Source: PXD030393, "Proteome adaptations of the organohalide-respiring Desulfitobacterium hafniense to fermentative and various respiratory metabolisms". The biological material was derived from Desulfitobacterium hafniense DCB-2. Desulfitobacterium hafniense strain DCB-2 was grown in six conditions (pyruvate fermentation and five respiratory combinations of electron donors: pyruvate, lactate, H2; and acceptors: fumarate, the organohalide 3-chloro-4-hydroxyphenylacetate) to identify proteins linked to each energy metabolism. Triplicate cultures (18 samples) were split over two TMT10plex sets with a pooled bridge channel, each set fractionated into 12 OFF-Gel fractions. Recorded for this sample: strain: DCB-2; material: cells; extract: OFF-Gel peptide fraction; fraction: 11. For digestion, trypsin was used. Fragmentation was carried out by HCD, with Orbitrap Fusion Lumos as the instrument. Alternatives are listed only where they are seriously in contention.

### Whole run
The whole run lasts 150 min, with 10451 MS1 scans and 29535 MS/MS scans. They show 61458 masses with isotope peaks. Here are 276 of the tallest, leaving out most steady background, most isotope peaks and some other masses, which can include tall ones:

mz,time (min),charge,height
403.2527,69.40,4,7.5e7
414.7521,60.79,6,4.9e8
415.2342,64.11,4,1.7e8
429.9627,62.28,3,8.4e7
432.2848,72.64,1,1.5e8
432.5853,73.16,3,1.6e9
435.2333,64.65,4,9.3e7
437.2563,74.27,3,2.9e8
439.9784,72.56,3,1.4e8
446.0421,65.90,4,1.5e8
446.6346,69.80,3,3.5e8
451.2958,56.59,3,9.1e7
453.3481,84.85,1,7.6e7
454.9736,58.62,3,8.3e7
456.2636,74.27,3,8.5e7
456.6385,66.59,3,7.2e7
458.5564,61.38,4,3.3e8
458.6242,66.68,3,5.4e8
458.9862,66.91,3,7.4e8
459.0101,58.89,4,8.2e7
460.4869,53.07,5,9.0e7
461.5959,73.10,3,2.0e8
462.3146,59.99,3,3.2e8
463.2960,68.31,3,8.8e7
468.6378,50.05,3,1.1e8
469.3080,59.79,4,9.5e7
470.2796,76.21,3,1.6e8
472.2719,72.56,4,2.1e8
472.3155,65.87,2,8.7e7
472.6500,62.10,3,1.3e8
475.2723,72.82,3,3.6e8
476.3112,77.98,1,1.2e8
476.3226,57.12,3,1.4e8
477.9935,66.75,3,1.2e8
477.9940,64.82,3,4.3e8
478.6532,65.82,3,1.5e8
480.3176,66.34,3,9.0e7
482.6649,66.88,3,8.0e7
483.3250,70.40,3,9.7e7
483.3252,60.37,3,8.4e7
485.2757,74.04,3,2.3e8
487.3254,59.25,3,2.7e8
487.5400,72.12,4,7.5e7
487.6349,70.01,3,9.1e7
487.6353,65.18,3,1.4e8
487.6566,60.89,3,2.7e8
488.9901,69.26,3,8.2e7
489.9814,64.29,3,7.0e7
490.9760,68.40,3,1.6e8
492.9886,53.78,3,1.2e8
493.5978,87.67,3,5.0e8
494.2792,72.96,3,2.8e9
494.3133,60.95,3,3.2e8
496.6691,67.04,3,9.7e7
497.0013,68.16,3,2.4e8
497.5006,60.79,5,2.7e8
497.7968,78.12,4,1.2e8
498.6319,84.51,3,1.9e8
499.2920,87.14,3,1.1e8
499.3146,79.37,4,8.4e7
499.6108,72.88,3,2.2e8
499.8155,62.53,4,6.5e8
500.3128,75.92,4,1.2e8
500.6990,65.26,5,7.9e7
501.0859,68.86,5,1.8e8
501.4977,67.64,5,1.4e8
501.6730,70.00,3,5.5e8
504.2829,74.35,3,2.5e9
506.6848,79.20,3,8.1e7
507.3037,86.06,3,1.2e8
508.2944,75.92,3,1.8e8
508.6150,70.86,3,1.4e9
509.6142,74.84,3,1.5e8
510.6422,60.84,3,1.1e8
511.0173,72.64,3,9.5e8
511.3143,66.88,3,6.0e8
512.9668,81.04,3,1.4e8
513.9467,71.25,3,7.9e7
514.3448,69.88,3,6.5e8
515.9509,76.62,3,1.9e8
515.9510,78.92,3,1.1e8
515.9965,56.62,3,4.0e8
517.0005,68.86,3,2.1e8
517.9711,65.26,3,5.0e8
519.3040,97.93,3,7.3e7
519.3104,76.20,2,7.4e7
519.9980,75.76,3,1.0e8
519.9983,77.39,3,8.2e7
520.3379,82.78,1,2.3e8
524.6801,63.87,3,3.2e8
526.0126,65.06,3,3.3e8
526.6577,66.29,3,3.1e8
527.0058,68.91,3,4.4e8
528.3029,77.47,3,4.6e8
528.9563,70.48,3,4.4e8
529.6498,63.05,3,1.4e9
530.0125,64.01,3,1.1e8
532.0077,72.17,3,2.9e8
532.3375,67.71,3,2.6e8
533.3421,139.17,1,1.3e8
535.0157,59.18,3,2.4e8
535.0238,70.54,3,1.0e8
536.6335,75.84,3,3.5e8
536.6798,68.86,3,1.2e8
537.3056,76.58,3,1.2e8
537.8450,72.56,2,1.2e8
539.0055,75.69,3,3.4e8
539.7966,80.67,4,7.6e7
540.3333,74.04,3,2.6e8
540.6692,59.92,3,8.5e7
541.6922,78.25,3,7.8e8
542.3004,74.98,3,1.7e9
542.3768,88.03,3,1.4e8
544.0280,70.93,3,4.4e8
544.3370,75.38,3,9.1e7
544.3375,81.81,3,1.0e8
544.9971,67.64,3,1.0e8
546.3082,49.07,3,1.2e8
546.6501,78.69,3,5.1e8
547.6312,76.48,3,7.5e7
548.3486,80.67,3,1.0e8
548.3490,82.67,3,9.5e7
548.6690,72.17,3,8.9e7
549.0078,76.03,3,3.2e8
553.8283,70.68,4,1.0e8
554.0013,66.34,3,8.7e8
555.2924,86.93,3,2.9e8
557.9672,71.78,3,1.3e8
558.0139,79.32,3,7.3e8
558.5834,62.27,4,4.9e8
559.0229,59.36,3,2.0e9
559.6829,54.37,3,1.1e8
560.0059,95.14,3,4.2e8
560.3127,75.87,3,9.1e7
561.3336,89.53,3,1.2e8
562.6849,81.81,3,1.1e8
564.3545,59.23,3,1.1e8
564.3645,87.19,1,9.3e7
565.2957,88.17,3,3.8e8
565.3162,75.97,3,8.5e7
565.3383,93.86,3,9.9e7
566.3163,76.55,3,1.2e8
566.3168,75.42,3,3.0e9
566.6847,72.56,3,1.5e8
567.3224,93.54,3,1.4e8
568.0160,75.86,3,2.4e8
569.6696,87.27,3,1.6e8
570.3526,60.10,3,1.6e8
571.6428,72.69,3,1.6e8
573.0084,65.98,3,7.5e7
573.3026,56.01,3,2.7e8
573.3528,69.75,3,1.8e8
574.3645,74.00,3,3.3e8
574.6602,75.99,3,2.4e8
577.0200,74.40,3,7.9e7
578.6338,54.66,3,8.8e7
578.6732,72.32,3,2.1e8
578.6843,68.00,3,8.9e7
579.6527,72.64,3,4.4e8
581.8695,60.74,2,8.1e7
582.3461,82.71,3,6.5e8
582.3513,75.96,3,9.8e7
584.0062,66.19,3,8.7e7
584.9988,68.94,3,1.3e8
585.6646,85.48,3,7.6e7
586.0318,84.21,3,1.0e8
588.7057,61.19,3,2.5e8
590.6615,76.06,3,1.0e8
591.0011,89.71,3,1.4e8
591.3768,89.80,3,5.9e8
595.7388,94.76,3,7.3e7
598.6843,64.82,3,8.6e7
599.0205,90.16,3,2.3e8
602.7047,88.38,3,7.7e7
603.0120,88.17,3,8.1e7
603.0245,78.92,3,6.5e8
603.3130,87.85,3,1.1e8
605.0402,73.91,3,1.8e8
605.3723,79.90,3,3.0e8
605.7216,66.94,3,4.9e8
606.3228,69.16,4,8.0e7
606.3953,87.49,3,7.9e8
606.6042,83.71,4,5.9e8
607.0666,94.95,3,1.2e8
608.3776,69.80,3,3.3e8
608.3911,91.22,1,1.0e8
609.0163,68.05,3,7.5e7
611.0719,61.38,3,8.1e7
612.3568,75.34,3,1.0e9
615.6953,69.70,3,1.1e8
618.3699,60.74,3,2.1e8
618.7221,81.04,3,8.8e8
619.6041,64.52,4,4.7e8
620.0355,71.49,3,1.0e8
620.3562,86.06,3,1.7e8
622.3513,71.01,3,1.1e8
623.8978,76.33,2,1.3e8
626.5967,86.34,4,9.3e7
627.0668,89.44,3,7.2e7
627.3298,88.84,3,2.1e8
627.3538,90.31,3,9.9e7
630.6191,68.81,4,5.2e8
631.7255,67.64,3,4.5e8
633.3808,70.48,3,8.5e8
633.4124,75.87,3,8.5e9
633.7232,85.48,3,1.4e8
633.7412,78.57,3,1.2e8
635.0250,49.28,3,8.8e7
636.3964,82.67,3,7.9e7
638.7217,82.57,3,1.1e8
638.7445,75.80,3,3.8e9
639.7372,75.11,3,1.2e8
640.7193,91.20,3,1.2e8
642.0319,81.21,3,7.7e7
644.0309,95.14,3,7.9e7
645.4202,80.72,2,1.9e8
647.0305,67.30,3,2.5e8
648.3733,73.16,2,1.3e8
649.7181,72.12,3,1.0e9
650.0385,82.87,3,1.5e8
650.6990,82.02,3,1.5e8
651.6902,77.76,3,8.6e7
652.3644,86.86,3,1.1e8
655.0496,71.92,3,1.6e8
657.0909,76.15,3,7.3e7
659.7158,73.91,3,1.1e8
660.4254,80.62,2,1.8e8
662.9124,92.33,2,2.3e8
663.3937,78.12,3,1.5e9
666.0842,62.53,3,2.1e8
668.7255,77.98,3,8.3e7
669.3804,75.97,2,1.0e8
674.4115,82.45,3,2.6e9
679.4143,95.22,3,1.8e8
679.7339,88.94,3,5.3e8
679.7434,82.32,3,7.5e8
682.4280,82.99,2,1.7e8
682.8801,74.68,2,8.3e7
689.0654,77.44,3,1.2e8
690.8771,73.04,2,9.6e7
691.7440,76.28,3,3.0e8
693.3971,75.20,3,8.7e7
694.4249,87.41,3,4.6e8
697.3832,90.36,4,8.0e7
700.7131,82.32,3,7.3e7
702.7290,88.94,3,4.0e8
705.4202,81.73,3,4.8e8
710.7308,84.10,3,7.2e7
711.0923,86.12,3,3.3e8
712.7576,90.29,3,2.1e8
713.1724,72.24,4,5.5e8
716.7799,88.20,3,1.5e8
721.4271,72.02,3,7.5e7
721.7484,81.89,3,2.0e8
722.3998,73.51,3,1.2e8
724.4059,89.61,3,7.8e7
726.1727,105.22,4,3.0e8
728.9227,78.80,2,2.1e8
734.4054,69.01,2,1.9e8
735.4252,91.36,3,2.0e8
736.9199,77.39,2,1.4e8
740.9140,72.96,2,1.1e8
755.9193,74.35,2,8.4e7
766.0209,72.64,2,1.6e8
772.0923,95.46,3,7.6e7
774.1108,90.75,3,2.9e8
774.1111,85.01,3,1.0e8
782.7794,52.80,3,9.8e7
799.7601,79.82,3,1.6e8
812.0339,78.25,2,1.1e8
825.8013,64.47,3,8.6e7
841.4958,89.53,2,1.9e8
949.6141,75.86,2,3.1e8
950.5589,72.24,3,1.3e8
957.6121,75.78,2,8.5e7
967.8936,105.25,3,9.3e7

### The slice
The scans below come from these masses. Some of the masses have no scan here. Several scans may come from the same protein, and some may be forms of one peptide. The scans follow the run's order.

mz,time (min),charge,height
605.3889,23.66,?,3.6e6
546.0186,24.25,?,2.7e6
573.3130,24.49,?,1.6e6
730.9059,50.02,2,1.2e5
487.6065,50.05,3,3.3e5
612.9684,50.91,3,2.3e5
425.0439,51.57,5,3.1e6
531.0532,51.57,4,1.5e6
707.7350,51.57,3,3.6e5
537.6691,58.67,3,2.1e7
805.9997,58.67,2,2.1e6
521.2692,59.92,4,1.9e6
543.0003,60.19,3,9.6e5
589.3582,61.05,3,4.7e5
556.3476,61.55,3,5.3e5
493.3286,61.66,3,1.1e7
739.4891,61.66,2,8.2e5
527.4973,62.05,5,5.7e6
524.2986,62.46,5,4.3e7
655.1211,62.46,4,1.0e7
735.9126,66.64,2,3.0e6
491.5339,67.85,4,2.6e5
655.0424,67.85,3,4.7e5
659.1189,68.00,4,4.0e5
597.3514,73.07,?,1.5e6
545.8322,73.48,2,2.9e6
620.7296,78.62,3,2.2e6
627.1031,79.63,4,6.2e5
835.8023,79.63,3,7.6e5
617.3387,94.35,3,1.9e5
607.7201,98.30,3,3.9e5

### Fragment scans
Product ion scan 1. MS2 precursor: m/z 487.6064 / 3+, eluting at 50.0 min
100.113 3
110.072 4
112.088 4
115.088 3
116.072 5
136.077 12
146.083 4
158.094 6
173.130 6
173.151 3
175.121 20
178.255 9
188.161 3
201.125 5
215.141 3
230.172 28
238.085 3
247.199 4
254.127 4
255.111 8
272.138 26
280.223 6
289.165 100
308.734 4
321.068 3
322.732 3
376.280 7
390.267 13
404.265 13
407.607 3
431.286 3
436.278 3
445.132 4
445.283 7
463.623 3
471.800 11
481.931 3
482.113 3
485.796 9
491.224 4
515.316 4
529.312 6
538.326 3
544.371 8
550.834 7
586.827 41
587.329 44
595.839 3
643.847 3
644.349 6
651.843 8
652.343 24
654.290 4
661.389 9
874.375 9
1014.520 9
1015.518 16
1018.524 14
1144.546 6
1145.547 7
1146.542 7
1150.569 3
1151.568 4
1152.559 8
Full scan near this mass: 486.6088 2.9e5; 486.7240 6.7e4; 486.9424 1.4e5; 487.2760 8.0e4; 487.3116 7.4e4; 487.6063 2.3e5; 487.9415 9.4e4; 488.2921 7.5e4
First choice: (tmt)-K(tmt)GYYSDNR (confidence 99%)
Peak labels: R-NH3 immonium 112.09, Y immonium 136.08, y(1)-NH3 158.09, y(1) 175.12, tag ion 230.17, y(2)-NH3 272.14, y(2) 289.17, b(2) 2+ 322.73, b(3) 2+ 404.27, prec-NH3 3+ 481.93, b(4) 2+ 485.80, y(4) 491.22, b(5) 2+ 529.31, b(6) 2+ 586.83, b(6) 2+ isotope 587.33, b(7) 2+ 643.85, y(5) 654.29, y(7) 874.38

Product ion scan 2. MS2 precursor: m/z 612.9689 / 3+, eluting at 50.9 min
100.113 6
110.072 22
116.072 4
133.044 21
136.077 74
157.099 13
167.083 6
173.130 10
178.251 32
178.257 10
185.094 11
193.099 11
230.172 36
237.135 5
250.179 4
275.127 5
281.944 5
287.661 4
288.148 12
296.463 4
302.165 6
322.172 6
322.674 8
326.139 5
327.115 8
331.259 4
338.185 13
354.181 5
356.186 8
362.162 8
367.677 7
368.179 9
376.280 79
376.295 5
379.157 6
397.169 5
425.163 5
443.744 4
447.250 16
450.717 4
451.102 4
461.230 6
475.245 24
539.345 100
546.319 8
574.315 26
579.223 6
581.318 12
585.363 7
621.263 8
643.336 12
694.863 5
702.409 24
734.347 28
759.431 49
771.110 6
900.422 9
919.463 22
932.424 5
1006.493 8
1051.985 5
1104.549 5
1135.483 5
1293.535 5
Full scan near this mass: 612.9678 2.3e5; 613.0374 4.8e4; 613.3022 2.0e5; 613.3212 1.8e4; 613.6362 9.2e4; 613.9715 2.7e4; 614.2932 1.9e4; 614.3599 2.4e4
First choice: LSHHVC(cam)PSC(cam)GYYK(tmt) (confidence 99%)
Peak labels: H immonium 110.07, C(cam) immonium 133.04, Y immonium 136.08, int(PS-CO) 157.10, int(PS-H2O) 167.08, a(2) 173.13, int(PS) 185.09, tag ion 230.17, int(HV) 237.14, int(HH) 275.13, b(5) 2+ 287.66, b(3) 338.19, int(SHH) 362.16, b(6) 2+ 367.68, y(1) 376.28, int(HVC(cam)) 397.17, a(4) 447.25, b(8)-H2O 2+ 450.72, int(SHHV) 461.23, b(4) 475.25, y(2) 539.35, a(5) 546.32, b(5) 574.32, y(3) 702.41, b(6) 734.35, y(4) 759.43, b(8)-H2O 900.42, y(5) 919.46, y(6) 1006.49, b(10) 1135.48

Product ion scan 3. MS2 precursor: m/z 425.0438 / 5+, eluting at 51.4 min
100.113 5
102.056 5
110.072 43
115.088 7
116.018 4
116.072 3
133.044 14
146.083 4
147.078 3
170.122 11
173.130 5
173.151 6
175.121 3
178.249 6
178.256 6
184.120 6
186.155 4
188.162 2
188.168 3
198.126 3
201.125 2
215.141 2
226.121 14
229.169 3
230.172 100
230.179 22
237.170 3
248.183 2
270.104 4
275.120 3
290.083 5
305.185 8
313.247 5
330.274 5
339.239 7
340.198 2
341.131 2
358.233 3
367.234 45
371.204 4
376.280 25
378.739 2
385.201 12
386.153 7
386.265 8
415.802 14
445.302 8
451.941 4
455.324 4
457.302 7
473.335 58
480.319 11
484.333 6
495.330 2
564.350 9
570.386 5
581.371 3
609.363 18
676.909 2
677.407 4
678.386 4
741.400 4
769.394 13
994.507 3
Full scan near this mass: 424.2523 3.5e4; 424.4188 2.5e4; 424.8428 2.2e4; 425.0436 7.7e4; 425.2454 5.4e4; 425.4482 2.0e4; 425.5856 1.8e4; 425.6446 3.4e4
First choice: (tmt)-HIEC(cam)PQC(cam)HK(tmt)PK(tmt) (confidence 99%)
Peak labels: E immonium 102.06, H immonium 110.07, C(cam) immonium 133.04, b(1) 2+ 184.12, int(PQ-CO) 198.13, int(PQ) 226.12, tag ion 230.17, y(2) 2+ 237.17, int(EC(cam)) 290.08, b(3) 2+ 305.19, a(1) 339.24, b(1) 367.23, y(1) 376.28, b(4) 2+ 385.20, int(C(cam)PQ) 386.15, y(3) 2+ 415.80, y(2)-H2O 455.32, y(2) 473.34, b(2) 480.32, y(4) 2+ 484.33, int(HK(tmt)) 495.33, y(5) 2+ 564.35, a(3) 581.37, b(3) 609.36, y(7) 2+ 676.91, a(4) 741.40, b(4) 769.39, b(6) 994.51

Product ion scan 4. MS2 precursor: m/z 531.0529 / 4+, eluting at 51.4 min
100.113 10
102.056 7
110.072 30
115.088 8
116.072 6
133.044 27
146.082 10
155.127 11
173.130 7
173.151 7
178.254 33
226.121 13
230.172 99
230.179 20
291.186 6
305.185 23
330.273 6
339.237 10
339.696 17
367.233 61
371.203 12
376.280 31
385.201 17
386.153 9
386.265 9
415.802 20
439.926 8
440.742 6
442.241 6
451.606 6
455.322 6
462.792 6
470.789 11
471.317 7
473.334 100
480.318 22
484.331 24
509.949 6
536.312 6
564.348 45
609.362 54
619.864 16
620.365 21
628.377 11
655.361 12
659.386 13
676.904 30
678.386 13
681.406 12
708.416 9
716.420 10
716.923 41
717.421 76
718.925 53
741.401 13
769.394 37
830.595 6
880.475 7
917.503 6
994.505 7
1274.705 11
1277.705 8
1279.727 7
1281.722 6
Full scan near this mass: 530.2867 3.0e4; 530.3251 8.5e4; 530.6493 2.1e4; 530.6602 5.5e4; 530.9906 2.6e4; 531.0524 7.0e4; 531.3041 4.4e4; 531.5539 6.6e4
The same neutral mass as scan 3, in a different charge state and at about the same time. Shared peaks include scan 3's b(4) 2+, b(6), y(1), y(2), y(3) 2+, y(4) 2+, y(5) 2+ and y(7) 2+.
First choice: (tmt)-HIEC(cam)PQC(cam)HK(tmt)PK(tmt) (confidence 99%)
Peak labels: E immonium 102.06, H immonium 110.07, C(cam) immonium 133.04, int(PQ) 226.12, tag ion 230.17, b(3) 2+ 305.19, a(1) 339.24, b(1) 367.23, y(1) 376.28, b(4) 2+ 385.20, int(C(cam)PQ) 386.15, y(3) 2+ 415.80, y(7) 3+ 451.61, y(2)-H2O 455.32, y(2) 473.33, b(2) 480.32, y(4) 2+ 484.33, y(5) 2+ 564.35, b(3) 609.36, y(6)-NH3 2+ 619.86, y(6)-NH3 2+ isotope 620.37, y(6) 2+ 628.38, int(C(cam)HK(tmt)) 655.36, y(7) 2+ 676.90, a(4) 741.40, b(4) 769.39, y(3) 830.60, int(PQC(cam)HK(tmt)) 880.48, b(6) 994.51

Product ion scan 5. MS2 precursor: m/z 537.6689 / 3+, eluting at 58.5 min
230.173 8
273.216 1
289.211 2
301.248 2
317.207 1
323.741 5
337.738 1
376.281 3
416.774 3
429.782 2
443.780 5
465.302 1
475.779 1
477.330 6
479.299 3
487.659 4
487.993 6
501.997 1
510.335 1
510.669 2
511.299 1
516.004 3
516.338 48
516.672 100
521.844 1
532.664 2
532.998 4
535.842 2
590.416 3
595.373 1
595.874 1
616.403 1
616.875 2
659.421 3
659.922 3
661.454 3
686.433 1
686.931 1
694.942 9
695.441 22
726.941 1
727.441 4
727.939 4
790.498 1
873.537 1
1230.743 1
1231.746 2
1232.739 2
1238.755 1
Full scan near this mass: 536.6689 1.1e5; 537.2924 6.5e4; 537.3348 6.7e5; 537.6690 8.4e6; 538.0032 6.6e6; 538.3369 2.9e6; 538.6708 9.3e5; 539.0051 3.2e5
First choice: (tmt)-SK(tmt)M(ox)EAITK(tmt) (confidence 90%)
Peak labels: tag ion 230.17, a(1) 289.21, b(1) 317.21, b(2) 2+ 337.74, y(1) 376.28, b(4) 2+ 475.78, y(2) 477.33, b(5) 2+ 511.30, prec-CH4SO 3+ 516.34, y(3) 590.42, y(4) 661.45, y(5) 790.50, y(6)-CH4SO 873.54

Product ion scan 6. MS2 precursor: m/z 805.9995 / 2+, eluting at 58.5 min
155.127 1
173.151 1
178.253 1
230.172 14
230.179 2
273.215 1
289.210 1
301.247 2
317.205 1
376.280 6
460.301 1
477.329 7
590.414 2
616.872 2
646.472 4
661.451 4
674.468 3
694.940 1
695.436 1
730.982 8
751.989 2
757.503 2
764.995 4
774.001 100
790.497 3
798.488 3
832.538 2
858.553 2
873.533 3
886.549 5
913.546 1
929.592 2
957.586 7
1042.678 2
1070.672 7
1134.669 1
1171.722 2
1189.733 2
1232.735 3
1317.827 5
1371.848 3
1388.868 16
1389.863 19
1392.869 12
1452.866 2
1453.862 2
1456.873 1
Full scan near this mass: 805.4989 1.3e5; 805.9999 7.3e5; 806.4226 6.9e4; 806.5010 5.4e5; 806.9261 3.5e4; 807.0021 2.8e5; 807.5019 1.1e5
The same neutral mass as scan 5, in a different charge state and at about the same time. The peaks in common include that scan's b(1), y(1), y(2), y(3), y(4) and y(5).
First choice: (tmt)-SK(tmt)M(ox)EAITK(tmt) (confidence 90%)
Peak labels: tag ion 230.17, a(1) 289.21, b(1) 317.21, y(1) 376.28, y(2)-NH3 460.30, y(2) 477.33, y(3) 590.41, a(2) 646.47, y(4) 661.45, b(2) 674.47, b(3)-CH4SO 757.50, prec-CH4SO 2+ 774.00, y(5) 790.50, y(6)-CH4SO 873.53, b(4)-CH4SO 886.55, b(5)-CH4SO 957.59, b(6)-CH4SO 1070.67, b(6) 1134.67, b(7)-CH4SO 1171.72

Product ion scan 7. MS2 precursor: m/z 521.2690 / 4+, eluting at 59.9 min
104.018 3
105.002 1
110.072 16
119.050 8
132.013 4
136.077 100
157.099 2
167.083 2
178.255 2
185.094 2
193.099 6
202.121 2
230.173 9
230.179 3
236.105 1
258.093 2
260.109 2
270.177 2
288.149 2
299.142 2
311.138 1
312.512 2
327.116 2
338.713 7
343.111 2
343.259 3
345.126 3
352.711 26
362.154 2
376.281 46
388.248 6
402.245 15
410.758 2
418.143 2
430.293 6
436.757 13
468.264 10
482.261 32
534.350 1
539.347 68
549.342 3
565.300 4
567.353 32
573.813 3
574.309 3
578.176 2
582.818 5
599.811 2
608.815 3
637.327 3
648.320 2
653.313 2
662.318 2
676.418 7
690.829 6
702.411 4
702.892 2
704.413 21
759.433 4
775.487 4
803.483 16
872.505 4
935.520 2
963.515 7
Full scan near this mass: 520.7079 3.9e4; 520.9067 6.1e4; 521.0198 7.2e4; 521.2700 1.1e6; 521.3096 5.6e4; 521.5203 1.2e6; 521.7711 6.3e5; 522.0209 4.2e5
Compared with scan 2, the neutral mass is about 245.16 Da heavier. Recurring here: scan 2's y(1), y(2), y(3) and y(4).
First choice: (tmt)-LSHHVC(cam)P(ox)SC(cam)GYYK(tmt) (confidence 75%)
Peak labels: H immonium 110.07, Y immonium 136.08, tag ion 230.17, int(VC(cam)) 260.11, y(2) 2+ 270.18, b(1) 343.26, b(4) 2+ 352.71, y(1) 376.28, b(5) 2+ 402.25, int(P(ox)SC(cam)G) 418.14, b(2) 430.29, b(6) 2+ 482.26, y(2) 539.35, b(3)-H2O 549.34, b(3) 567.35, b(9)-H2O 2+ 653.31, b(9) 2+ 662.32, a(4) 676.42, b(10) 2+ 690.83, y(3) 702.41, b(4) 704.41, y(4) 759.43, a(5) 775.49, b(5) 803.48, a(6) 935.52, b(6) 963.52

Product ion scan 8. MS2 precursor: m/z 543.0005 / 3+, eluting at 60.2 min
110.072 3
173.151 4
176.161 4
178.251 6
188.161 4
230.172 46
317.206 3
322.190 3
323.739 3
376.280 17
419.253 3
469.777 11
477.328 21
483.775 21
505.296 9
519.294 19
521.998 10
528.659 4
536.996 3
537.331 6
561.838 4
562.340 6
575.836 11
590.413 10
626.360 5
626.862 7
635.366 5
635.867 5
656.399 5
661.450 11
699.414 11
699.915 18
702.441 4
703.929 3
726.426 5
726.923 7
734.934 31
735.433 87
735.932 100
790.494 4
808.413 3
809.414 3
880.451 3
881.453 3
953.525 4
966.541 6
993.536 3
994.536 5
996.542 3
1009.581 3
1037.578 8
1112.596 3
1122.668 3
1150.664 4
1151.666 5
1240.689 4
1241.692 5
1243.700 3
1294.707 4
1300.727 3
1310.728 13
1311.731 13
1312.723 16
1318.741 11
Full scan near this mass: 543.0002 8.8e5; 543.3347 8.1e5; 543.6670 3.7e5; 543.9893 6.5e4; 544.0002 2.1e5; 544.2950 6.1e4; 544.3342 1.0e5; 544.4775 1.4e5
Compared with scan 5, the neutral mass is about 15.99 Da heavier. Recurring here: scan 5's b(1), y(1), y(2), y(3), y(4) and y(5). Shifted by that mass, divided by the ion's charge: that scan's b(4) 2+ to 483.78, b(5) 2+ to 519.29.
First choice: (tmt)-SK(tmt)M(diox)EAITK(tmt) (confidence 90%)
Peak labels: tag ion 230.17, b(1) 317.21, y(1) 376.28, b(3) 2+ 419.25, y(2) 477.33, b(4) 2+ 483.78, b(5) 2+ 519.29, prec-H2O 3+ 537.00, b(6) 2+ 575.84, y(3) 590.41, b(7) 2+ 626.36, b(7) 2+ isotope 626.86, y(4) 661.45, y(5) 790.49, y(6) 953.53, b(4) 966.54, a(5) 1009.58, b(5) 1037.58, a(6) 1122.67, b(6) 1150.66, b(6) isotope 1151.67

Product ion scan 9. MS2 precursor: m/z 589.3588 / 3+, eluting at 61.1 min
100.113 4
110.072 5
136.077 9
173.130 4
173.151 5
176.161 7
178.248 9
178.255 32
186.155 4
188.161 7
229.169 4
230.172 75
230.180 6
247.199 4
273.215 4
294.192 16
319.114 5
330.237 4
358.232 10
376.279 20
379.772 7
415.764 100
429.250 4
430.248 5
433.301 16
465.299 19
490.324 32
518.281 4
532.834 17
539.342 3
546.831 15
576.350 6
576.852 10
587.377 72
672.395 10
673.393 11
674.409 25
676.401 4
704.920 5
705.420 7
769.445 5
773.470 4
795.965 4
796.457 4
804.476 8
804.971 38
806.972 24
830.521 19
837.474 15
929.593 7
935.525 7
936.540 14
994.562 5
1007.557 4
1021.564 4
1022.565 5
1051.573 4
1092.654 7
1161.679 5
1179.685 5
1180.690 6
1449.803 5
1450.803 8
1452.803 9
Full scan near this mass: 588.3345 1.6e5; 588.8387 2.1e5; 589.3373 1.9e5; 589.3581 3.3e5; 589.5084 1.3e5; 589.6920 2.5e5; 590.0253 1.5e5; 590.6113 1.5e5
First choice: (tmt)-QK(tmt)DVYSPGGK(tmt) (confidence 99%)
Peak labels: Y immonium 136.08, tag ion 230.17, y(4) 2+ 294.19, a(1) 330.24, b(1) 358.23, y(1) 376.28, b(3) 2+ 415.76, y(2) 433.30, b(4) 2+ 465.30, y(3) 490.32, b(5) 2+ 546.83, y(4) 587.38, y(5) 674.41, y(9) 2+ 704.92, y(9) 2+ isotope 705.42, b(3) 830.52, y(6) 837.47, b(4) 929.59, y(7) 936.54, y(8) 1051.57, b(5) 1092.65, b(6)-H2O 1161.68, b(6) 1179.69, b(6) isotope 1180.69

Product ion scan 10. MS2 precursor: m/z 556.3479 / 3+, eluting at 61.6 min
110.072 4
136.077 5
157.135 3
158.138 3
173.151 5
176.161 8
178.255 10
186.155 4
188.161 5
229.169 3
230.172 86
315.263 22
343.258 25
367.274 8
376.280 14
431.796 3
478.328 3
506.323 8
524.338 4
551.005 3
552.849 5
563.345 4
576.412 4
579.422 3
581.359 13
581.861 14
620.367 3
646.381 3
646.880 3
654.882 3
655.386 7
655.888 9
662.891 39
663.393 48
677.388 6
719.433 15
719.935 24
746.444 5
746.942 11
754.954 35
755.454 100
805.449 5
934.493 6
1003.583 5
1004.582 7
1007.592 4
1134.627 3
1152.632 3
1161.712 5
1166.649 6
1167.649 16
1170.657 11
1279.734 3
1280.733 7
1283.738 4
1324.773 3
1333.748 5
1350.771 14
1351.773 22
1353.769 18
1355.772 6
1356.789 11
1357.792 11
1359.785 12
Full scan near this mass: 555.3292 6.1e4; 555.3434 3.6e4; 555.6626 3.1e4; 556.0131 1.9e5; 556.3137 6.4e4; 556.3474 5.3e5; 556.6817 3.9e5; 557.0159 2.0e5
First choice: (tmt)-IYGGGQEK(tmt)K(tmt) (confidence 99%)
Peak labels: Y immonium 136.08, tag ion 230.17, a(1) 315.26, b(1) 343.26, y(2) 2+ 367.27, y(1) 376.28, y(3) 2+ 431.80, a(2) 478.33, b(2) 506.32, y(5) 2+ 524.34, y(6) 2+ 552.85, b(3) 563.35, y(7) 2+ 581.36, y(7) 2+ isotope 581.86, b(4) 620.37, b(8) 2+ 646.38, b(8) 2+ isotope 646.88, y(8) 2+ 662.89, y(8) 2+ isotope 663.39, b(5) 677.39, b(6) 805.45, b(7) 934.49, y(7) 1161.71, y(8) 1324.77

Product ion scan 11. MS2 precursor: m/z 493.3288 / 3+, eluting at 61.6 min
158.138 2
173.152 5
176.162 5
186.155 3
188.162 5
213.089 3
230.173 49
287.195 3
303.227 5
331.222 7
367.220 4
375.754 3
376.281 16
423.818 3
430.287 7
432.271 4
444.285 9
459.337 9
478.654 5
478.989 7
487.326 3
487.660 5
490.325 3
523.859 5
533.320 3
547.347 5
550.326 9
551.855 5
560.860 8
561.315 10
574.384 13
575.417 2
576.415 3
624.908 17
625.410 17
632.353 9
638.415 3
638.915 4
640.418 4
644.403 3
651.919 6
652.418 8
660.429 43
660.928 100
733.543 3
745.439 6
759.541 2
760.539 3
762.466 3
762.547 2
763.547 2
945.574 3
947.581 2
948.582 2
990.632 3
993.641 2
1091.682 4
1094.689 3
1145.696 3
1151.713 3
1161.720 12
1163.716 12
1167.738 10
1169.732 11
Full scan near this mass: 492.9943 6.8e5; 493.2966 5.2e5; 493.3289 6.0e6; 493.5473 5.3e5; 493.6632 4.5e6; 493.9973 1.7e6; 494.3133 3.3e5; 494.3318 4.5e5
First choice: (tmt)-TTEALK(tmt)K(tmt) (confidence 99%)
Peak labels: tag ion 230.17, a(1) 303.23, b(1) 331.22, y(1) 376.28, y(3) 2+ 423.82, b(2) 432.27, y(4) 2+ 459.34, prec-H2O 3+ 487.33, prec-H2O 3+ isotope 487.66, y(5) 2+ 523.86, a(3) 533.32, b(6) 2+ 551.86, b(3) 561.32, y(6) 2+ 574.38, b(4) 632.35, y(2) 733.54, b(5) 745.44

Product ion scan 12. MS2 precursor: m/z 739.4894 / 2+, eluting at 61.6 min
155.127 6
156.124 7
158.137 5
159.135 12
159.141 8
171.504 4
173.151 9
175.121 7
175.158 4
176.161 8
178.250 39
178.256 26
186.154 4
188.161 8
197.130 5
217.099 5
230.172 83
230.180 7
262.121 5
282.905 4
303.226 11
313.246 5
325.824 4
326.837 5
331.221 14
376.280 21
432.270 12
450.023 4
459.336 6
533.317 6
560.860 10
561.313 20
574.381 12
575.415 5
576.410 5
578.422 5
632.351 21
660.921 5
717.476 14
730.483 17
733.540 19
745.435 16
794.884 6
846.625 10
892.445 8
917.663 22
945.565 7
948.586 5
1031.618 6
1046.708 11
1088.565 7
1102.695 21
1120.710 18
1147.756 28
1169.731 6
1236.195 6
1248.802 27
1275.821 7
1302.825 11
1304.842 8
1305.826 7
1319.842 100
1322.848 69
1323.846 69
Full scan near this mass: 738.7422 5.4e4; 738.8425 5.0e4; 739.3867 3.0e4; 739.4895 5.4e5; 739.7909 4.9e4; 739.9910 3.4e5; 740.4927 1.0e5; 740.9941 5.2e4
The same neutral mass as scan 11, at another charge and at about the same time. Recurring here: scan 11's b(2), b(3), b(4), b(5), y(1), y(2), y(4) 2+ and y(6) 2+.
First choice: (tmt)-TTEALK(tmt)K(tmt) (confidence 99%)
Peak labels: tag ion 230.17, a(1) 303.23, b(1) 331.22, y(1) 376.28, b(2) 432.27, y(4) 2+ 459.34, a(3) 533.32, b(3) 561.31, y(6) 2+ 574.38, b(4) 632.35, prec-H2O 2+ 730.48, y(2) 733.54, b(5) 745.44, y(3) 846.63, y(4) 917.66, y(5) 1046.71, b(6) 1102.70, y(6) 1147.76

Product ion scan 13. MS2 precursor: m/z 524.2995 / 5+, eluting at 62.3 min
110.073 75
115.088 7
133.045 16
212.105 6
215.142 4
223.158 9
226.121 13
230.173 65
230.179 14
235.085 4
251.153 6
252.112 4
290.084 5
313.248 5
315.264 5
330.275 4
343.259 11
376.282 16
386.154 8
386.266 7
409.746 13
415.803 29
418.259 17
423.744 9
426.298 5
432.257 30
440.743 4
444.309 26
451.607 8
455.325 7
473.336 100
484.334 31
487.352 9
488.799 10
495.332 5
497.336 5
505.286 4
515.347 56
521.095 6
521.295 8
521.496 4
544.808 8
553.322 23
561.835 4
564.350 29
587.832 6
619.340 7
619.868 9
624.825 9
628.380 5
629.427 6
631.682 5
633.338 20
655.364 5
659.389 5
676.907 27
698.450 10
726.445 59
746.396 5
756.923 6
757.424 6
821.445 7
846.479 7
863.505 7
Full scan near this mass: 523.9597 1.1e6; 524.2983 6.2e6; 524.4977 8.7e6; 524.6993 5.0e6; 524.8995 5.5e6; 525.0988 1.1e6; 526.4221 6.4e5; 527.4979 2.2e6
Relative to scan 3, this peptide measures about 496.28 Da heavier. Shared peaks include scan 3's y(1), y(2), y(3) 2+, y(4) 2+, y(5) 2+ and y(7) 2+. Shifted by that mass, divided by the ion's charge: scan 3's b(1) to 863.51 (b(6) here), b(1) 2+ to 432.26 (b(6) 2+ here), b(3) 2+ to 553.32 (b(8) 2+ here), b(4) 2+ to 633.34 (b(9) 2+ here).
First choice: (tmt)-LTAPNHIEC(cam)PQC(cam)HK(tmt)PK(tmt) (confidence 99%)
Peak labels: H immonium 110.07, C(cam) immonium 133.05, int(PN) 212.11, int(HI-CO) 223.16, int(PQ) 226.12, tag ion 230.17, int(HI) 251.15, int(NH) 252.11, int(EC(cam)) 290.08, a(1) 315.26, b(1) 343.26, y(1) 376.28, int(C(cam)PQ) 386.15, y(3) 2+ 415.80, b(6)-NH3 2+ 423.74, b(2)-H2O 426.30, b(6) 2+ 432.26, b(2) 444.31, y(7) 3+ 451.61, y(2)-H2O 455.33, y(2) 473.34, y(4) 2+ 484.33, a(3) 487.35, b(7) 2+ 488.80, int(HK(tmt)) 495.33, b(3)-H2O 497.34, b(3) 515.35, b(8)-NH3 2+ 544.81, b(8) 2+ 553.32, y(5) 2+ 564.35, y(6)-NH3 2+ 619.87, b(9)-NH3 2+ 624.83, y(6) 2+ 628.38, b(9) 2+ 633.34, int(C(cam)HK(tmt)) 655.36, y(7) 2+ 676.91, a(5) 698.45, b(5) 726.45, y(8) 2+ 756.92, y(8) 2+ isotope 757.42, y(9) 2+ 821.45, b(6)-NH3 846.48, b(6) 863.51

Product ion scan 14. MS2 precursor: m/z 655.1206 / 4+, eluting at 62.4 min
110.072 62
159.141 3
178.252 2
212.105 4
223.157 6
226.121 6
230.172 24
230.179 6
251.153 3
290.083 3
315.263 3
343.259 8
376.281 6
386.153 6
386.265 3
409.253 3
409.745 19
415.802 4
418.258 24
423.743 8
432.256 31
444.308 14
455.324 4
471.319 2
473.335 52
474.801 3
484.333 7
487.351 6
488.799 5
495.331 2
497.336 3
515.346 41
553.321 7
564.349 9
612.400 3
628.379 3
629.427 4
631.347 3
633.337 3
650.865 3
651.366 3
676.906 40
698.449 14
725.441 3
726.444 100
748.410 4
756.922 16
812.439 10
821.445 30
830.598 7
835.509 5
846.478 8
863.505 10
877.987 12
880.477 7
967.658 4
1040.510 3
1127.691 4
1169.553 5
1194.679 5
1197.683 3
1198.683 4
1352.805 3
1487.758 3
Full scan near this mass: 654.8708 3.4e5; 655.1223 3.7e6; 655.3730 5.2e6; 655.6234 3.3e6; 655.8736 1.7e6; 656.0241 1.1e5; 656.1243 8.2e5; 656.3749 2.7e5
Same neutral mass as scan 13, at another charge and at about the same time. The peaks in common include that scan's y(2), y(3) 2+, y(4) 2+, y(5) 2+, y(6) 2+, y(7) 2+, y(8) 2+ and y(9) 2+.
First choice: (tmt)-LTAPNHIEC(cam)PQC(cam)HK(tmt)PK(tmt) (confidence 99%)
Peak labels: H immonium 110.07, int(PN) 212.11, int(HI-CO) 223.16, int(PQ) 226.12, tag ion 230.17, int(HI) 251.15, int(EC(cam)) 290.08, a(1) 315.26, b(1) 343.26, y(1) 376.28, int(C(cam)PQ) 386.15, y(3) 2+ 415.80, b(6)-NH3 2+ 423.74, b(6) 2+ 432.26, b(2) 444.31, y(2)-H2O 455.32, y(2) 473.34, y(4) 2+ 484.33, a(3) 487.35, b(7) 2+ 488.80, int(HK(tmt)) 495.33, b(3)-H2O 497.34, b(3) 515.35, b(8) 2+ 553.32, y(5) 2+ 564.35, b(4) 612.40, y(6) 2+ 628.38, y(11) 3+ 631.35, b(9) 2+ 633.34, prec-NH3 4+ 650.87, y(7) 2+ 676.91, a(5) 698.45, b(5) 726.44, y(8)-NH3 2+ 748.41, y(8) 2+ 756.92, y(9)-H2O 2+ 812.44, y(9) 2+ 821.45, y(3) 830.60, a(6) 835.51, b(6)-NH3 846.48, b(6) 863.51, y(10) 2+ 877.99, int(PQC(cam)HK(tmt)) 880.48, y(4) 967.66, y(5) 1127.69, y(7) 1352.81

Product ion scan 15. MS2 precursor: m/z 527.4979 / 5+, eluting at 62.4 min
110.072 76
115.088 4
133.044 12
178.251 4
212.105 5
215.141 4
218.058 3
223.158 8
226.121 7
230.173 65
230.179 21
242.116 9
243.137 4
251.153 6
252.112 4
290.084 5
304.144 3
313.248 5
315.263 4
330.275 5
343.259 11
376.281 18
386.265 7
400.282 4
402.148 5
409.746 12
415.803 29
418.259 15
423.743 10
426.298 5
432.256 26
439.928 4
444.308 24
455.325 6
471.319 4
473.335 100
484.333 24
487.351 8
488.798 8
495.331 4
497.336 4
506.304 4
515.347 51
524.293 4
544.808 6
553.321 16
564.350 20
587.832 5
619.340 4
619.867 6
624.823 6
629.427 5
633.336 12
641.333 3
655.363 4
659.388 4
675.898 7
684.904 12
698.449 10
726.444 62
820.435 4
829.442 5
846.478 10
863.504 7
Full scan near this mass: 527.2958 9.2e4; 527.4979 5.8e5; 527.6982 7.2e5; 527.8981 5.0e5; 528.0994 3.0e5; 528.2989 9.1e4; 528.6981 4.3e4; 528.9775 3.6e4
Against scan 13, this peptide measures about 15.99 Da heavier. Shared peaks include that scan's b(7) 2+, b(8) 2+, b(9) 2+, y(1), y(2), y(3) 2+, y(4) 2+ and y(5) 2+. Shifted by that mass, divided by the ion's charge: scan 13's y(7) 2+ to 684.90, y(9) 2+ to 829.44.
First choice: (tmt)-LTAPNHIEC(cam)P(ox)QC(cam)HK(tmt)PK(tmt) (confidence 70%)
Peak labels: H immonium 110.07, C(cam) immonium 133.04, int(PN) 212.11, int(IE-CO) 215.14, int(HI-CO) 223.16, tag ion 230.17, int(P(ox)Q) 242.12, int(IE) 243.14, int(HI) 251.15, int(NH) 252.11, int(EC(cam)) 290.08, a(1) 315.26, b(1) 343.26, y(1) 376.28, int(C(cam)P(ox)Q) 402.15, y(3) 2+ 415.80, b(6)-NH3 2+ 423.74, b(2)-H2O 426.30, b(6) 2+ 432.26, b(2) 444.31, y(2)-H2O 455.33, y(2) 473.34, y(4) 2+ 484.33, a(3) 487.35, b(7) 2+ 488.80, int(HK(tmt)) 495.33, b(3)-H2O 497.34, b(3) 515.35, b(8)-NH3 2+ 544.81, b(8) 2+ 553.32, y(5) 2+ 564.35, y(6)-NH3 2+ 619.87, b(9)-NH3 2+ 624.82, b(9) 2+ 633.34, int(C(cam)HK(tmt)) 655.36, y(7) 2+ 684.90, a(5) 698.45, b(5) 726.44, y(9)-H2O 2+ 820.44, y(9) 2+ 829.44, b(6)-NH3 846.48, b(6) 863.50

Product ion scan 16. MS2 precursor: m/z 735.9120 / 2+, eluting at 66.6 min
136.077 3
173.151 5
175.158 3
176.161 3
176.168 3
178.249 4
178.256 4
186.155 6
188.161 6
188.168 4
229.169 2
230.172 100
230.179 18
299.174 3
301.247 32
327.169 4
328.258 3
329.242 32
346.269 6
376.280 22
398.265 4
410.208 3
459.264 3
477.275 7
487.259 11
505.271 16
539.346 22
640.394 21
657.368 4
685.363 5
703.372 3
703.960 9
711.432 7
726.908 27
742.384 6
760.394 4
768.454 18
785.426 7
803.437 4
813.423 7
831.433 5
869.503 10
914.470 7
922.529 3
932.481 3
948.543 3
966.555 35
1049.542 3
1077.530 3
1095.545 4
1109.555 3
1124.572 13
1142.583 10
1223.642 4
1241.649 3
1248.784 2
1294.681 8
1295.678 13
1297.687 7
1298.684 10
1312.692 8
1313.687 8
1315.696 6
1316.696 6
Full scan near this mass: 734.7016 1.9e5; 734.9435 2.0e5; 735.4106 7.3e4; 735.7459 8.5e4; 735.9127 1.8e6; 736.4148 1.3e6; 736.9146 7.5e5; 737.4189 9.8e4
First choice: (tmt)-VC(cam)P(ox)TGATYK(tmt) (confidence 25%)
Peak labels: Y immonium 136.08, tag ion 230.17, a(1) 301.25, b(1) 329.24, y(1) 376.28, y(2) 539.35, y(3) 640.39, b(4)-H2O 685.36, b(4) 703.37, y(4) 711.43, prec-H2O 2+ 726.91, b(5)-H2O 742.38, b(5) 760.39, y(5) 768.45, a(6) 803.44, b(6)-H2O 813.42, b(6) 831.43, y(6) 869.50, b(7)-H2O 914.47, b(7) 932.48, b(8)-H2O 1077.53, b(8) 1095.55, y(8)-H2O 1124.57, y(8) 1142.58

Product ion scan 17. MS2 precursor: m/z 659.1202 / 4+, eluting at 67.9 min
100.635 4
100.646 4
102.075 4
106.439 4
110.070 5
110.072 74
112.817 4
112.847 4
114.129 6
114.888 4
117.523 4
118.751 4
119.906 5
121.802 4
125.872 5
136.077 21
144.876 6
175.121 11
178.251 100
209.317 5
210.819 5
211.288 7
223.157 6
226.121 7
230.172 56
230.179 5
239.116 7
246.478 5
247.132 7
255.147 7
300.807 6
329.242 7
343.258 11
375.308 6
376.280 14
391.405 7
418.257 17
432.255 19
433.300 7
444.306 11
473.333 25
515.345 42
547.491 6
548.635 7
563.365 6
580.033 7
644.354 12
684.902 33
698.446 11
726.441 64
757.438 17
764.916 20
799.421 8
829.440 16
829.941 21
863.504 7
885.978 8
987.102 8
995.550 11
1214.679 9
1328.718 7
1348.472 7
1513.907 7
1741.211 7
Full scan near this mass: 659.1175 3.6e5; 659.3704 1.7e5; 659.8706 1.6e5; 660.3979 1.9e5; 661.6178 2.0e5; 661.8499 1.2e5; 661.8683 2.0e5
First choice: (tmt)-LTAPNHIEC(cam)P(ox)QC(cam)HK(tmt)PK(tmt) (confidence 40%); or (tmt)-LTAPNHIEC(cam)PQC(cam)H(ox)K(tmt)PK(tmt) (confidence 35%)
The peaks do not settle the modification site.
Peak labels (top candidate): H immonium 110.07, tag ion 230.17, b(1) 343.26, y(1) 376.28, b(6) 2+ 432.26, b(2) 444.31, y(2) 473.33, b(3) 515.35, y(7) 2+ 684.90, a(5) 698.45, b(5) 726.44, y(8) 2+ 764.92, y(9) 2+ 829.44, y(9) 2+ isotope 829.94, b(6) 863.50, y(10) 2+ 885.98

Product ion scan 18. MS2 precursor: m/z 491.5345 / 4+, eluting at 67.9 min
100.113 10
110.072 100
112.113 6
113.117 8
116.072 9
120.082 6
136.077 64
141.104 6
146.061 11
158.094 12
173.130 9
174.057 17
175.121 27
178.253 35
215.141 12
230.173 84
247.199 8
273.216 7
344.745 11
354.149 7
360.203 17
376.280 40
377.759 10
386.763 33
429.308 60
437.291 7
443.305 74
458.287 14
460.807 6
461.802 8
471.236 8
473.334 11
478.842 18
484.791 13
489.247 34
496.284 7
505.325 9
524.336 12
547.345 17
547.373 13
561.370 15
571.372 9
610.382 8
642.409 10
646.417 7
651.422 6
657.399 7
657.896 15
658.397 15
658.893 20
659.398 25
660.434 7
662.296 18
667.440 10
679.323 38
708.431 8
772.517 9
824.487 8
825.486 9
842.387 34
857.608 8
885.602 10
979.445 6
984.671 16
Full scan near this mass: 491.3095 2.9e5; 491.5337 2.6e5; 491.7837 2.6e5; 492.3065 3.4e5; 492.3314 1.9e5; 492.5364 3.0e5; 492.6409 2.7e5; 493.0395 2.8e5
First choice: (tmt)-K(tmt)QGIVHYW(kyn)EQGR (confidence 90%)
Peak labels: H immonium 110.07, Y immonium 136.08, y(1)-NH3 158.09, y(1) 175.12, tag ion 230.17, int(YW(kyn)) 354.15, y(3) 360.20, b(3)-H2O 2+ 377.76, b(3) 2+ 386.76, b(4) 2+ 443.31, y(4)-H2O 471.24, y(4) 489.25, b(6) 2+ 561.37, y(5)-NH3 662.30, y(5) 679.32, b(3) 772.52, y(6) 842.39, a(4) 857.61, b(4) 885.60, y(7) 979.45, b(5) 984.67

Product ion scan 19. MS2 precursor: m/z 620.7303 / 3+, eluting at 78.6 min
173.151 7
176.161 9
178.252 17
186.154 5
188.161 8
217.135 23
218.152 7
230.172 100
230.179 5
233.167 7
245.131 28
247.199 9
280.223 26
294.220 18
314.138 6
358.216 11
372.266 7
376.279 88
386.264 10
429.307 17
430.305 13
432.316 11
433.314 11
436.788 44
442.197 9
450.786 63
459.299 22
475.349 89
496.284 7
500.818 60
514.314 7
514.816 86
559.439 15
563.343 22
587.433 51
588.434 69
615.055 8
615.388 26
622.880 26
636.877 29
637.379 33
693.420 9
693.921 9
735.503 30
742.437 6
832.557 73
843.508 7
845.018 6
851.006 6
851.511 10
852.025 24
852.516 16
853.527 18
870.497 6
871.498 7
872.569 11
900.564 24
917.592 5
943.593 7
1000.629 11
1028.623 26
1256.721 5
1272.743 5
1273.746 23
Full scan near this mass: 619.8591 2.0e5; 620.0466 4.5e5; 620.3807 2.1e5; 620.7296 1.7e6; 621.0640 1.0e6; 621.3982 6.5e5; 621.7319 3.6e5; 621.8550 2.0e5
First choice: (tmt)-K(tmt)PSEQPFIVK(tmt) (confidence 99%)
Peak labels: int(PF-CO) 217.14, tag ion 230.17, int(PF) 245.13, b(1) 2+ 294.22, int(PSE) 314.14, int(PFI) 358.22, y(1) 376.28, b(3) 2+ 386.26, int(PSEQ) 442.20, b(4) 2+ 450.79, y(2) 475.35, b(5) 2+ 514.82, a(1) 559.44, b(6) 2+ 563.34, b(1) 587.43, y(3) 588.43, prec-NH3 3+ 615.06, b(7) 2+ 636.88, y(9) 2+ 637.38, b(8) 2+ 693.42, b(8) 2+ isotope 693.92, y(4) 735.50, y(5) 832.56, a(4) 872.57, b(4) 900.56, y(6)-NH3 943.59, a(5) 1000.63, b(5) 1028.62, y(9)-NH3 1256.72, b(7) 1272.74, y(9) 1273.75

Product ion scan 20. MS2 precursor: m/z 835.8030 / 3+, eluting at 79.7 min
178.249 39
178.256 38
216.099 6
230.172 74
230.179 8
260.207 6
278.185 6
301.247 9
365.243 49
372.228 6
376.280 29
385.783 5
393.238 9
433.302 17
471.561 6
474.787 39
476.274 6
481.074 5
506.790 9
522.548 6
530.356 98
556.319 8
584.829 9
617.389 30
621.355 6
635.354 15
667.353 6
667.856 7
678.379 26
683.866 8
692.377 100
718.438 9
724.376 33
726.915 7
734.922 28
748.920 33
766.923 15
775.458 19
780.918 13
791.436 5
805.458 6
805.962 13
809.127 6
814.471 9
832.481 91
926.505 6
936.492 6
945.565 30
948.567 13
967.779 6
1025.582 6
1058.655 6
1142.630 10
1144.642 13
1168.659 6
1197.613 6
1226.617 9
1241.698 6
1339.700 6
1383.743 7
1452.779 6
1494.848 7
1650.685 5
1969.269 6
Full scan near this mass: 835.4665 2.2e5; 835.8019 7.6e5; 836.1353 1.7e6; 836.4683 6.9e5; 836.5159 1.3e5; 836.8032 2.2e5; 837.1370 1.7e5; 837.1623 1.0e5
First choice: (tmt)-YM(ox)K(tmt)DYGTNLIGGTSPGK(tmt) (confidence 99%)
Peak labels: int(TN) 216.10, tag ion 230.17, a(1) 365.24, y(1) 376.28, b(1) 393.24, y(2) 433.30, b(2)-CH4SO 476.27, b(4) 2+ 506.79, y(3) 530.36, y(4) 617.39, b(7) 2+ 667.35, b(7) 2+ isotope 667.86, y(5) 718.44, b(8) 2+ 724.38, y(6) 775.46, b(9) 2+ 780.92, y(7)-H2O 814.47, y(7) 832.48, b(13)-NH3 2+ 936.49, y(8) 945.57, b(4)-CH4SO 948.57, y(9) 1058.66, b(6)-CH4SO 1168.66, b(8)-CH4SO 1383.74

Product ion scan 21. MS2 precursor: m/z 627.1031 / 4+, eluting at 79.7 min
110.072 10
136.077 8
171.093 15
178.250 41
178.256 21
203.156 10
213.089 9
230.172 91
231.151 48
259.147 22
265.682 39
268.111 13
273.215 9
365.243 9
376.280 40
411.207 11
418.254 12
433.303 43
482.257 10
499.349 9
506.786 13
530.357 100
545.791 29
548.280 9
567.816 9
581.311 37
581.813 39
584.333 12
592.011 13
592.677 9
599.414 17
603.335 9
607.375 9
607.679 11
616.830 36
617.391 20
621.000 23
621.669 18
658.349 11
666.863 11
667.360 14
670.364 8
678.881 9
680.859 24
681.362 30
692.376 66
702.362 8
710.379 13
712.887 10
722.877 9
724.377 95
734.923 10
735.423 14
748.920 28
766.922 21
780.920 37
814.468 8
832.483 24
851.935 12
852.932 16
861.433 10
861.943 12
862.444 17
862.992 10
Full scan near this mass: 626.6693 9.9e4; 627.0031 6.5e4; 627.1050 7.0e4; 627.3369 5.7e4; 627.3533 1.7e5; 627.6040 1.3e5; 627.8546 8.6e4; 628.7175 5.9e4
Same neutral mass as scan 20, at another charge and at about the same time. Shared peaks include scan 20's b(7) 2+, b(8) 2+, b(9) 2+, y(1), y(2), y(3), y(4) and y(7).
First choice: (tmt)-YM(ox)K(tmt)DYGTNLIGGTSPGK(tmt) (confidence 99%)
Peak labels: Y immonium 136.08, tag ion 230.17, y(3) 2+ 265.68, a(1) 365.24, y(1) 376.28, y(2) 433.30, b(4) 2+ 506.79, y(3) 530.36, b(6) 2+ 616.83, y(4) 617.39, b(7)-H2O 2+ 658.35, b(7) 2+ 667.36, b(8) 2+ 724.38, b(9) 2+ 780.92, y(7)-H2O 814.47, y(7) 832.48

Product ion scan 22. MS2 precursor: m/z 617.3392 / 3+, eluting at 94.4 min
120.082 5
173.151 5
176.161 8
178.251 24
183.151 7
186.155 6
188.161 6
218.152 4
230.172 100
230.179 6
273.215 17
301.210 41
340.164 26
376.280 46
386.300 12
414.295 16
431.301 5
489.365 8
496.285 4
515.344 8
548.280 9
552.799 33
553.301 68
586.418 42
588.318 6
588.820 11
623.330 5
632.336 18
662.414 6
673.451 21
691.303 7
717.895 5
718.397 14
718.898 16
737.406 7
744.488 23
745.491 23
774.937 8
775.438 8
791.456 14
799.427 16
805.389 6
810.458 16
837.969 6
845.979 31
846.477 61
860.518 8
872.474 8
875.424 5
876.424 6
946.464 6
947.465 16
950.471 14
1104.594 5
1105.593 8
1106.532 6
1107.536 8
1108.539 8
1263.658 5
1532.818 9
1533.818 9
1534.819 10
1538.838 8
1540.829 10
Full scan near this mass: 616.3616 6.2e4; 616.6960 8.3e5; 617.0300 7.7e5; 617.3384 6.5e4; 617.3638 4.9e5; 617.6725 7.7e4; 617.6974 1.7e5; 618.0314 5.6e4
First choice: (tmt)-TAIFEIM(ox)PIYGGHR (confidence 90%)
Peak labels: F immonium 120.08, tag ion 230.17, b(3) 515.34, b(4) 662.41, b(5) 791.46, y(7) 799.43, y(8) 946.46, b(12) 1538.84

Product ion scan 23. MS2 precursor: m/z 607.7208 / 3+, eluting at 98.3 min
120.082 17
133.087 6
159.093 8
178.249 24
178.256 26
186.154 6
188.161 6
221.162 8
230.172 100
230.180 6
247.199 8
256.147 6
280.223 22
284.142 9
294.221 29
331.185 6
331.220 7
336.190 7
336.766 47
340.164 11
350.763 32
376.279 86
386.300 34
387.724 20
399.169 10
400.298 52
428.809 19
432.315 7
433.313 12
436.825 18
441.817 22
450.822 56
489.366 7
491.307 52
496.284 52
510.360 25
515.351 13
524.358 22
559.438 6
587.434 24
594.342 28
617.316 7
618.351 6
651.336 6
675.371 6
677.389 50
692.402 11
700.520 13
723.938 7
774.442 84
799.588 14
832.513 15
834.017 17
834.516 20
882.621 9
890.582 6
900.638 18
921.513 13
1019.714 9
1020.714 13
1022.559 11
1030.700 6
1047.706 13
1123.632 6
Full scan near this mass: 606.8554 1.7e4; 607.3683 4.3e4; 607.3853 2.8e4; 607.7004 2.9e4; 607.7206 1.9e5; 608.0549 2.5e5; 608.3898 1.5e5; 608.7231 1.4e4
First choice: (tmt)-K(tmt)IVTFPWDK(tmt) (confidence 99%)
Peak labels: F immonium 120.08, W immonium 159.09, tag ion 230.17, int(PW-CO) 256.15, int(PW) 284.14, b(1) 2+ 294.22, b(2) 2+ 350.76, y(1) 376.28, y(4) 2+ 387.72, int(PWD) 399.17, b(3) 2+ 400.30, b(4)-H2O 2+ 441.82, b(4) 2+ 450.82, y(2) 491.31, b(5)-H2O 2+ 515.35, b(5) 2+ 524.36, a(1) 559.44, b(1) 587.43, y(3) 677.39, b(2) 700.52, y(4) 774.44, b(3) 799.59, b(4)-H2O 882.62, b(4) 900.64, y(5) 921.51, a(5) 1019.71, y(6) 1022.56, b(5) 1047.71

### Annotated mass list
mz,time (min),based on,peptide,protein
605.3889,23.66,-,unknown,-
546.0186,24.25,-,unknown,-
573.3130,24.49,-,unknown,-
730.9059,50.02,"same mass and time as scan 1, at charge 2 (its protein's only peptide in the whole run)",(tmt)-K(tmt)GYYSDNR,[Ribosomal protein bS18]-alanine N-acetyltransferase (B8G2D0) (rests on one peptide)
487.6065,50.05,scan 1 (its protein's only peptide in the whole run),(tmt)-K(tmt)GYYSDNR,[Ribosomal protein bS18]-alanine N-acetyltransferase (B8G2D0) (rests on one peptide)
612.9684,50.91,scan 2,LSHHVC(cam)PSC(cam)GYYK(tmt),rpmF
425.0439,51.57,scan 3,(tmt)-HIEC(cam)PQC(cam)HK(tmt)PK(tmt),rpmF
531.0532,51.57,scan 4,(tmt)-HIEC(cam)PQC(cam)HK(tmt)PK(tmt),rpmF
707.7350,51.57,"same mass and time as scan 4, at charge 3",(tmt)-HIEC(cam)PQC(cam)HK(tmt)PK(tmt),rpmF
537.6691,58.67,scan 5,(tmt)-SK(tmt)M(ox)EAITK(tmt),CoA-binding domain protein (B8G049)
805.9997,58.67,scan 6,(tmt)-SK(tmt)M(ox)EAITK(tmt),CoA-binding domain protein (B8G049)
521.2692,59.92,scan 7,(tmt)-LSHHVC(cam)P(ox)SC(cam)GYYK(tmt) (uncertain),"rpmF, if the peptide is right"
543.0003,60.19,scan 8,(tmt)-SK(tmt)M(diox)EAITK(tmt),CoA-binding domain protein (B8G049)
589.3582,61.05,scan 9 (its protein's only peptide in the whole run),(tmt)-QK(tmt)DVYSPGGK(tmt),Radical SAM core domain-containing protein (Q24W35) (rests on one peptide)
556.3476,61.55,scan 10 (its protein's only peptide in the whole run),(tmt)-IYGGGQEK(tmt)K(tmt),iscS (rests on one peptide)
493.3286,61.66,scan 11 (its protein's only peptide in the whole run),(tmt)-TTEALK(tmt)K(tmt),Cell divisionFtsK/SpoIIIE (B8FYQ4) (rests on one peptide)
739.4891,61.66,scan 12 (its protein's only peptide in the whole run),(tmt)-TTEALK(tmt)K(tmt),Cell divisionFtsK/SpoIIIE (B8FYQ4) (rests on one peptide)
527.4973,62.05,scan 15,(tmt)-LTAPNHIEC(cam)P(ox)QC(cam)HK(tmt)PK(tmt) (uncertain),"rpmF, if the peptide is right"
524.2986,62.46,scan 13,(tmt)-LTAPNHIEC(cam)PQC(cam)HK(tmt)PK(tmt),rpmF
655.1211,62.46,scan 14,(tmt)-LTAPNHIEC(cam)PQC(cam)HK(tmt)PK(tmt),rpmF
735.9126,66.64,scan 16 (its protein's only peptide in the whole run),(tmt)-VC(cam)P(ox)TGATYK(tmt) (only a guess),"4Fe-4S ferredoxin iron-sulfur binding domain protein (B8FP37), if the peptide is right (rests on one peptide)"
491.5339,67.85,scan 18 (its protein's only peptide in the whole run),(tmt)-K(tmt)QGIVHYW(kyn)EQGR,leuC (rests on one peptide)
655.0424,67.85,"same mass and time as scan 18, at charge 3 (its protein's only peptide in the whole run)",(tmt)-K(tmt)QGIVHYW(kyn)EQGR,leuC (rests on one peptide)
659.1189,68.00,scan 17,(tmt)-LTAPNHIEC(cam)P(ox)QC(cam)HK(tmt)PK(tmt) (only a guess),"rpmF, if the peptide is right"
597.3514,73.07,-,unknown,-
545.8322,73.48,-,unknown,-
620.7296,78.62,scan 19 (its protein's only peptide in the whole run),(tmt)-K(tmt)PSEQPFIVK(tmt),"Transcriptional regulator, CdaR (B8FUX3) (rests on one peptide)"
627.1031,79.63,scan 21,(tmt)-YM(ox)K(tmt)DYGTNLIGGTSPGK(tmt),CoA-binding domain protein (B8G049)
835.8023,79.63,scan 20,(tmt)-YM(ox)K(tmt)DYGTNLIGGTSPGK(tmt),CoA-binding domain protein (B8G049)
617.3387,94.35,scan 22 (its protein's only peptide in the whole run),(tmt)-TAIFEIM(ox)PIYGGHR,Type II secretion system protein E (B8FQB2) (rests on one peptide)
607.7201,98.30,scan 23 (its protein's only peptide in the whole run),(tmt)-K(tmt)IVTFPWDK(tmt),nitrite reductase (cytochrome; ammonia-forming) (B8FUH1) (rests on one peptide)

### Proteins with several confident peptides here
- Scans 2, 3, 4, 13 and 14: 3 peptides of Large ribosomal subunit protein bL32 (rpmF, B8FRT0). These scans cover residues 22-50 of its 59 residues. Scans 7, 15 and 17 may belong here too.
- Scans 5, 6, 8, 20 and 21: 2 peptides of CoA-binding domain protein (Dhaf_3087, B8G049). These scans cover residues 27-43 and 269-276 of its 298 residues.